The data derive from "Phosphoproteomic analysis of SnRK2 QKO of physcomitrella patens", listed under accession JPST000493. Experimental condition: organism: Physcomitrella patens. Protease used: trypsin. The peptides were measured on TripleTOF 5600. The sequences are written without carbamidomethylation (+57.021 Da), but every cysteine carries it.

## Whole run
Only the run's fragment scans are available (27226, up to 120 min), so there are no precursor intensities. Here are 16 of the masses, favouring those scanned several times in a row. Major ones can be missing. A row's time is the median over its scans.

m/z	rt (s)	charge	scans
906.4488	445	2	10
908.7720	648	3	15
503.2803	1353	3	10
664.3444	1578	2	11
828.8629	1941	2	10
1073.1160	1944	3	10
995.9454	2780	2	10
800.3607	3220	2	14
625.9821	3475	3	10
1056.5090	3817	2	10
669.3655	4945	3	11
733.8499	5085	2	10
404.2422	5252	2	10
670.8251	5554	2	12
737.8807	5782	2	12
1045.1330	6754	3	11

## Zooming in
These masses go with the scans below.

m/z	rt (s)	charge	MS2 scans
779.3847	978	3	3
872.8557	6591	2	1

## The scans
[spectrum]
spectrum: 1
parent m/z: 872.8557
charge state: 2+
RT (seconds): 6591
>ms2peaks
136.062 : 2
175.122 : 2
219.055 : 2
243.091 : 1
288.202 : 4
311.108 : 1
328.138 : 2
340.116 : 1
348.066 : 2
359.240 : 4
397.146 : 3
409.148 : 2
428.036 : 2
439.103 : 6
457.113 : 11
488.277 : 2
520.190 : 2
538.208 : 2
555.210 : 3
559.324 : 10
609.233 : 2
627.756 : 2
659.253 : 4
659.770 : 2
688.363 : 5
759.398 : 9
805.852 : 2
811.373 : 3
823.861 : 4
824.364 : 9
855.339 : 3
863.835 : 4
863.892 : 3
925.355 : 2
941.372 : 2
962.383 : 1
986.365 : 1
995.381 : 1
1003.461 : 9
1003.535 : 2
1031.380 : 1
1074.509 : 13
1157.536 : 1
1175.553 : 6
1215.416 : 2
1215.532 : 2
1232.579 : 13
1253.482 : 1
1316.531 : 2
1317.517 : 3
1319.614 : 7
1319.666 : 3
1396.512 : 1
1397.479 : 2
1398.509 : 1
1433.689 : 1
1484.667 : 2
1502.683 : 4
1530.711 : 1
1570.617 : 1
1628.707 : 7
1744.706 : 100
Putative peptide: GSS[+79.9663]NSGTAEDAEAEAIR [medium]; GS[+79.9663]SNSGTAEDAEAEAIR [very low]
Fragments explained for the first candidate: 1744.706: parent | 1232.579: y12 | 1074.509: y10 | 559.324: y5 | 1003.461: y9 | 759.398: y7 | 1319.614: y13 | 1175.553: y11 | 688.363: y6 | 1502.683: y15-H3PO4 | 863.835: parent-H2O(2+) | 823.861: parent-H3PO4(2+) | 359.240: y3 | 288.202: y2 | 175.122: y1 | 488.277: y4 | 1215.532: y12-NH3 | 1570.617: b16 | 1157.536: y11-H2O

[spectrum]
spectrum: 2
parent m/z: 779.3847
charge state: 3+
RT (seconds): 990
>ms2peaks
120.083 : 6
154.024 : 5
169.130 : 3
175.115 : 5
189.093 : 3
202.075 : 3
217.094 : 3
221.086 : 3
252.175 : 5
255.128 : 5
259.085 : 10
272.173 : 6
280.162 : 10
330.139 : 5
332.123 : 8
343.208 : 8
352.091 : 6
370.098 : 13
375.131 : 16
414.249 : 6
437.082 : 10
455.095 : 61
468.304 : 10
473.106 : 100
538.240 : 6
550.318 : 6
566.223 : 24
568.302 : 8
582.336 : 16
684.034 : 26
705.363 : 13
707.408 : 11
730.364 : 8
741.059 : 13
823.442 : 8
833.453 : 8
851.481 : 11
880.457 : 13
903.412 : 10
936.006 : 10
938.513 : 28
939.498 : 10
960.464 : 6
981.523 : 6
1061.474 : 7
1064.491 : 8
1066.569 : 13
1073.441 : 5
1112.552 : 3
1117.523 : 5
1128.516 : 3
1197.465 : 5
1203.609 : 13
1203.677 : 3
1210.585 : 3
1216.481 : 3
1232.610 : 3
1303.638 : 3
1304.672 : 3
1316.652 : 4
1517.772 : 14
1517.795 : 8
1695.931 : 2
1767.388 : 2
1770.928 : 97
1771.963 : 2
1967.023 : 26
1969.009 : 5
Putative peptide: S[+79.9663]TTPVPGVSNLHQSSGPAAPVPR [low]; STT[+79.9663]PVPGVSNLHQSSGPAAPVPR [very low]; ST[+79.9663]TPVPGVSNLHQSSGPAAPVPR [very low]
Fragments explained for the first candidate: 1770.928: y18 | 938.513: y10 | 1967.023: y20 | 566.223: b5 | 1517.772: y15 | 370.098: b3 | 1203.609: y12 | 1066.569: y11 | 707.408: y7 | 851.481: y9 | 833.453: y9-H2O | 272.173: y2 | 352.091: b3-H2O

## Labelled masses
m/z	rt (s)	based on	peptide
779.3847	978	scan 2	S[+79.9663]TTPVPGVSNLHQSSGPAAPVPR (site uncertain)
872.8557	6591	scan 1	GSS[+79.9663]NSGTAEDAEAEAIR (site uncertain)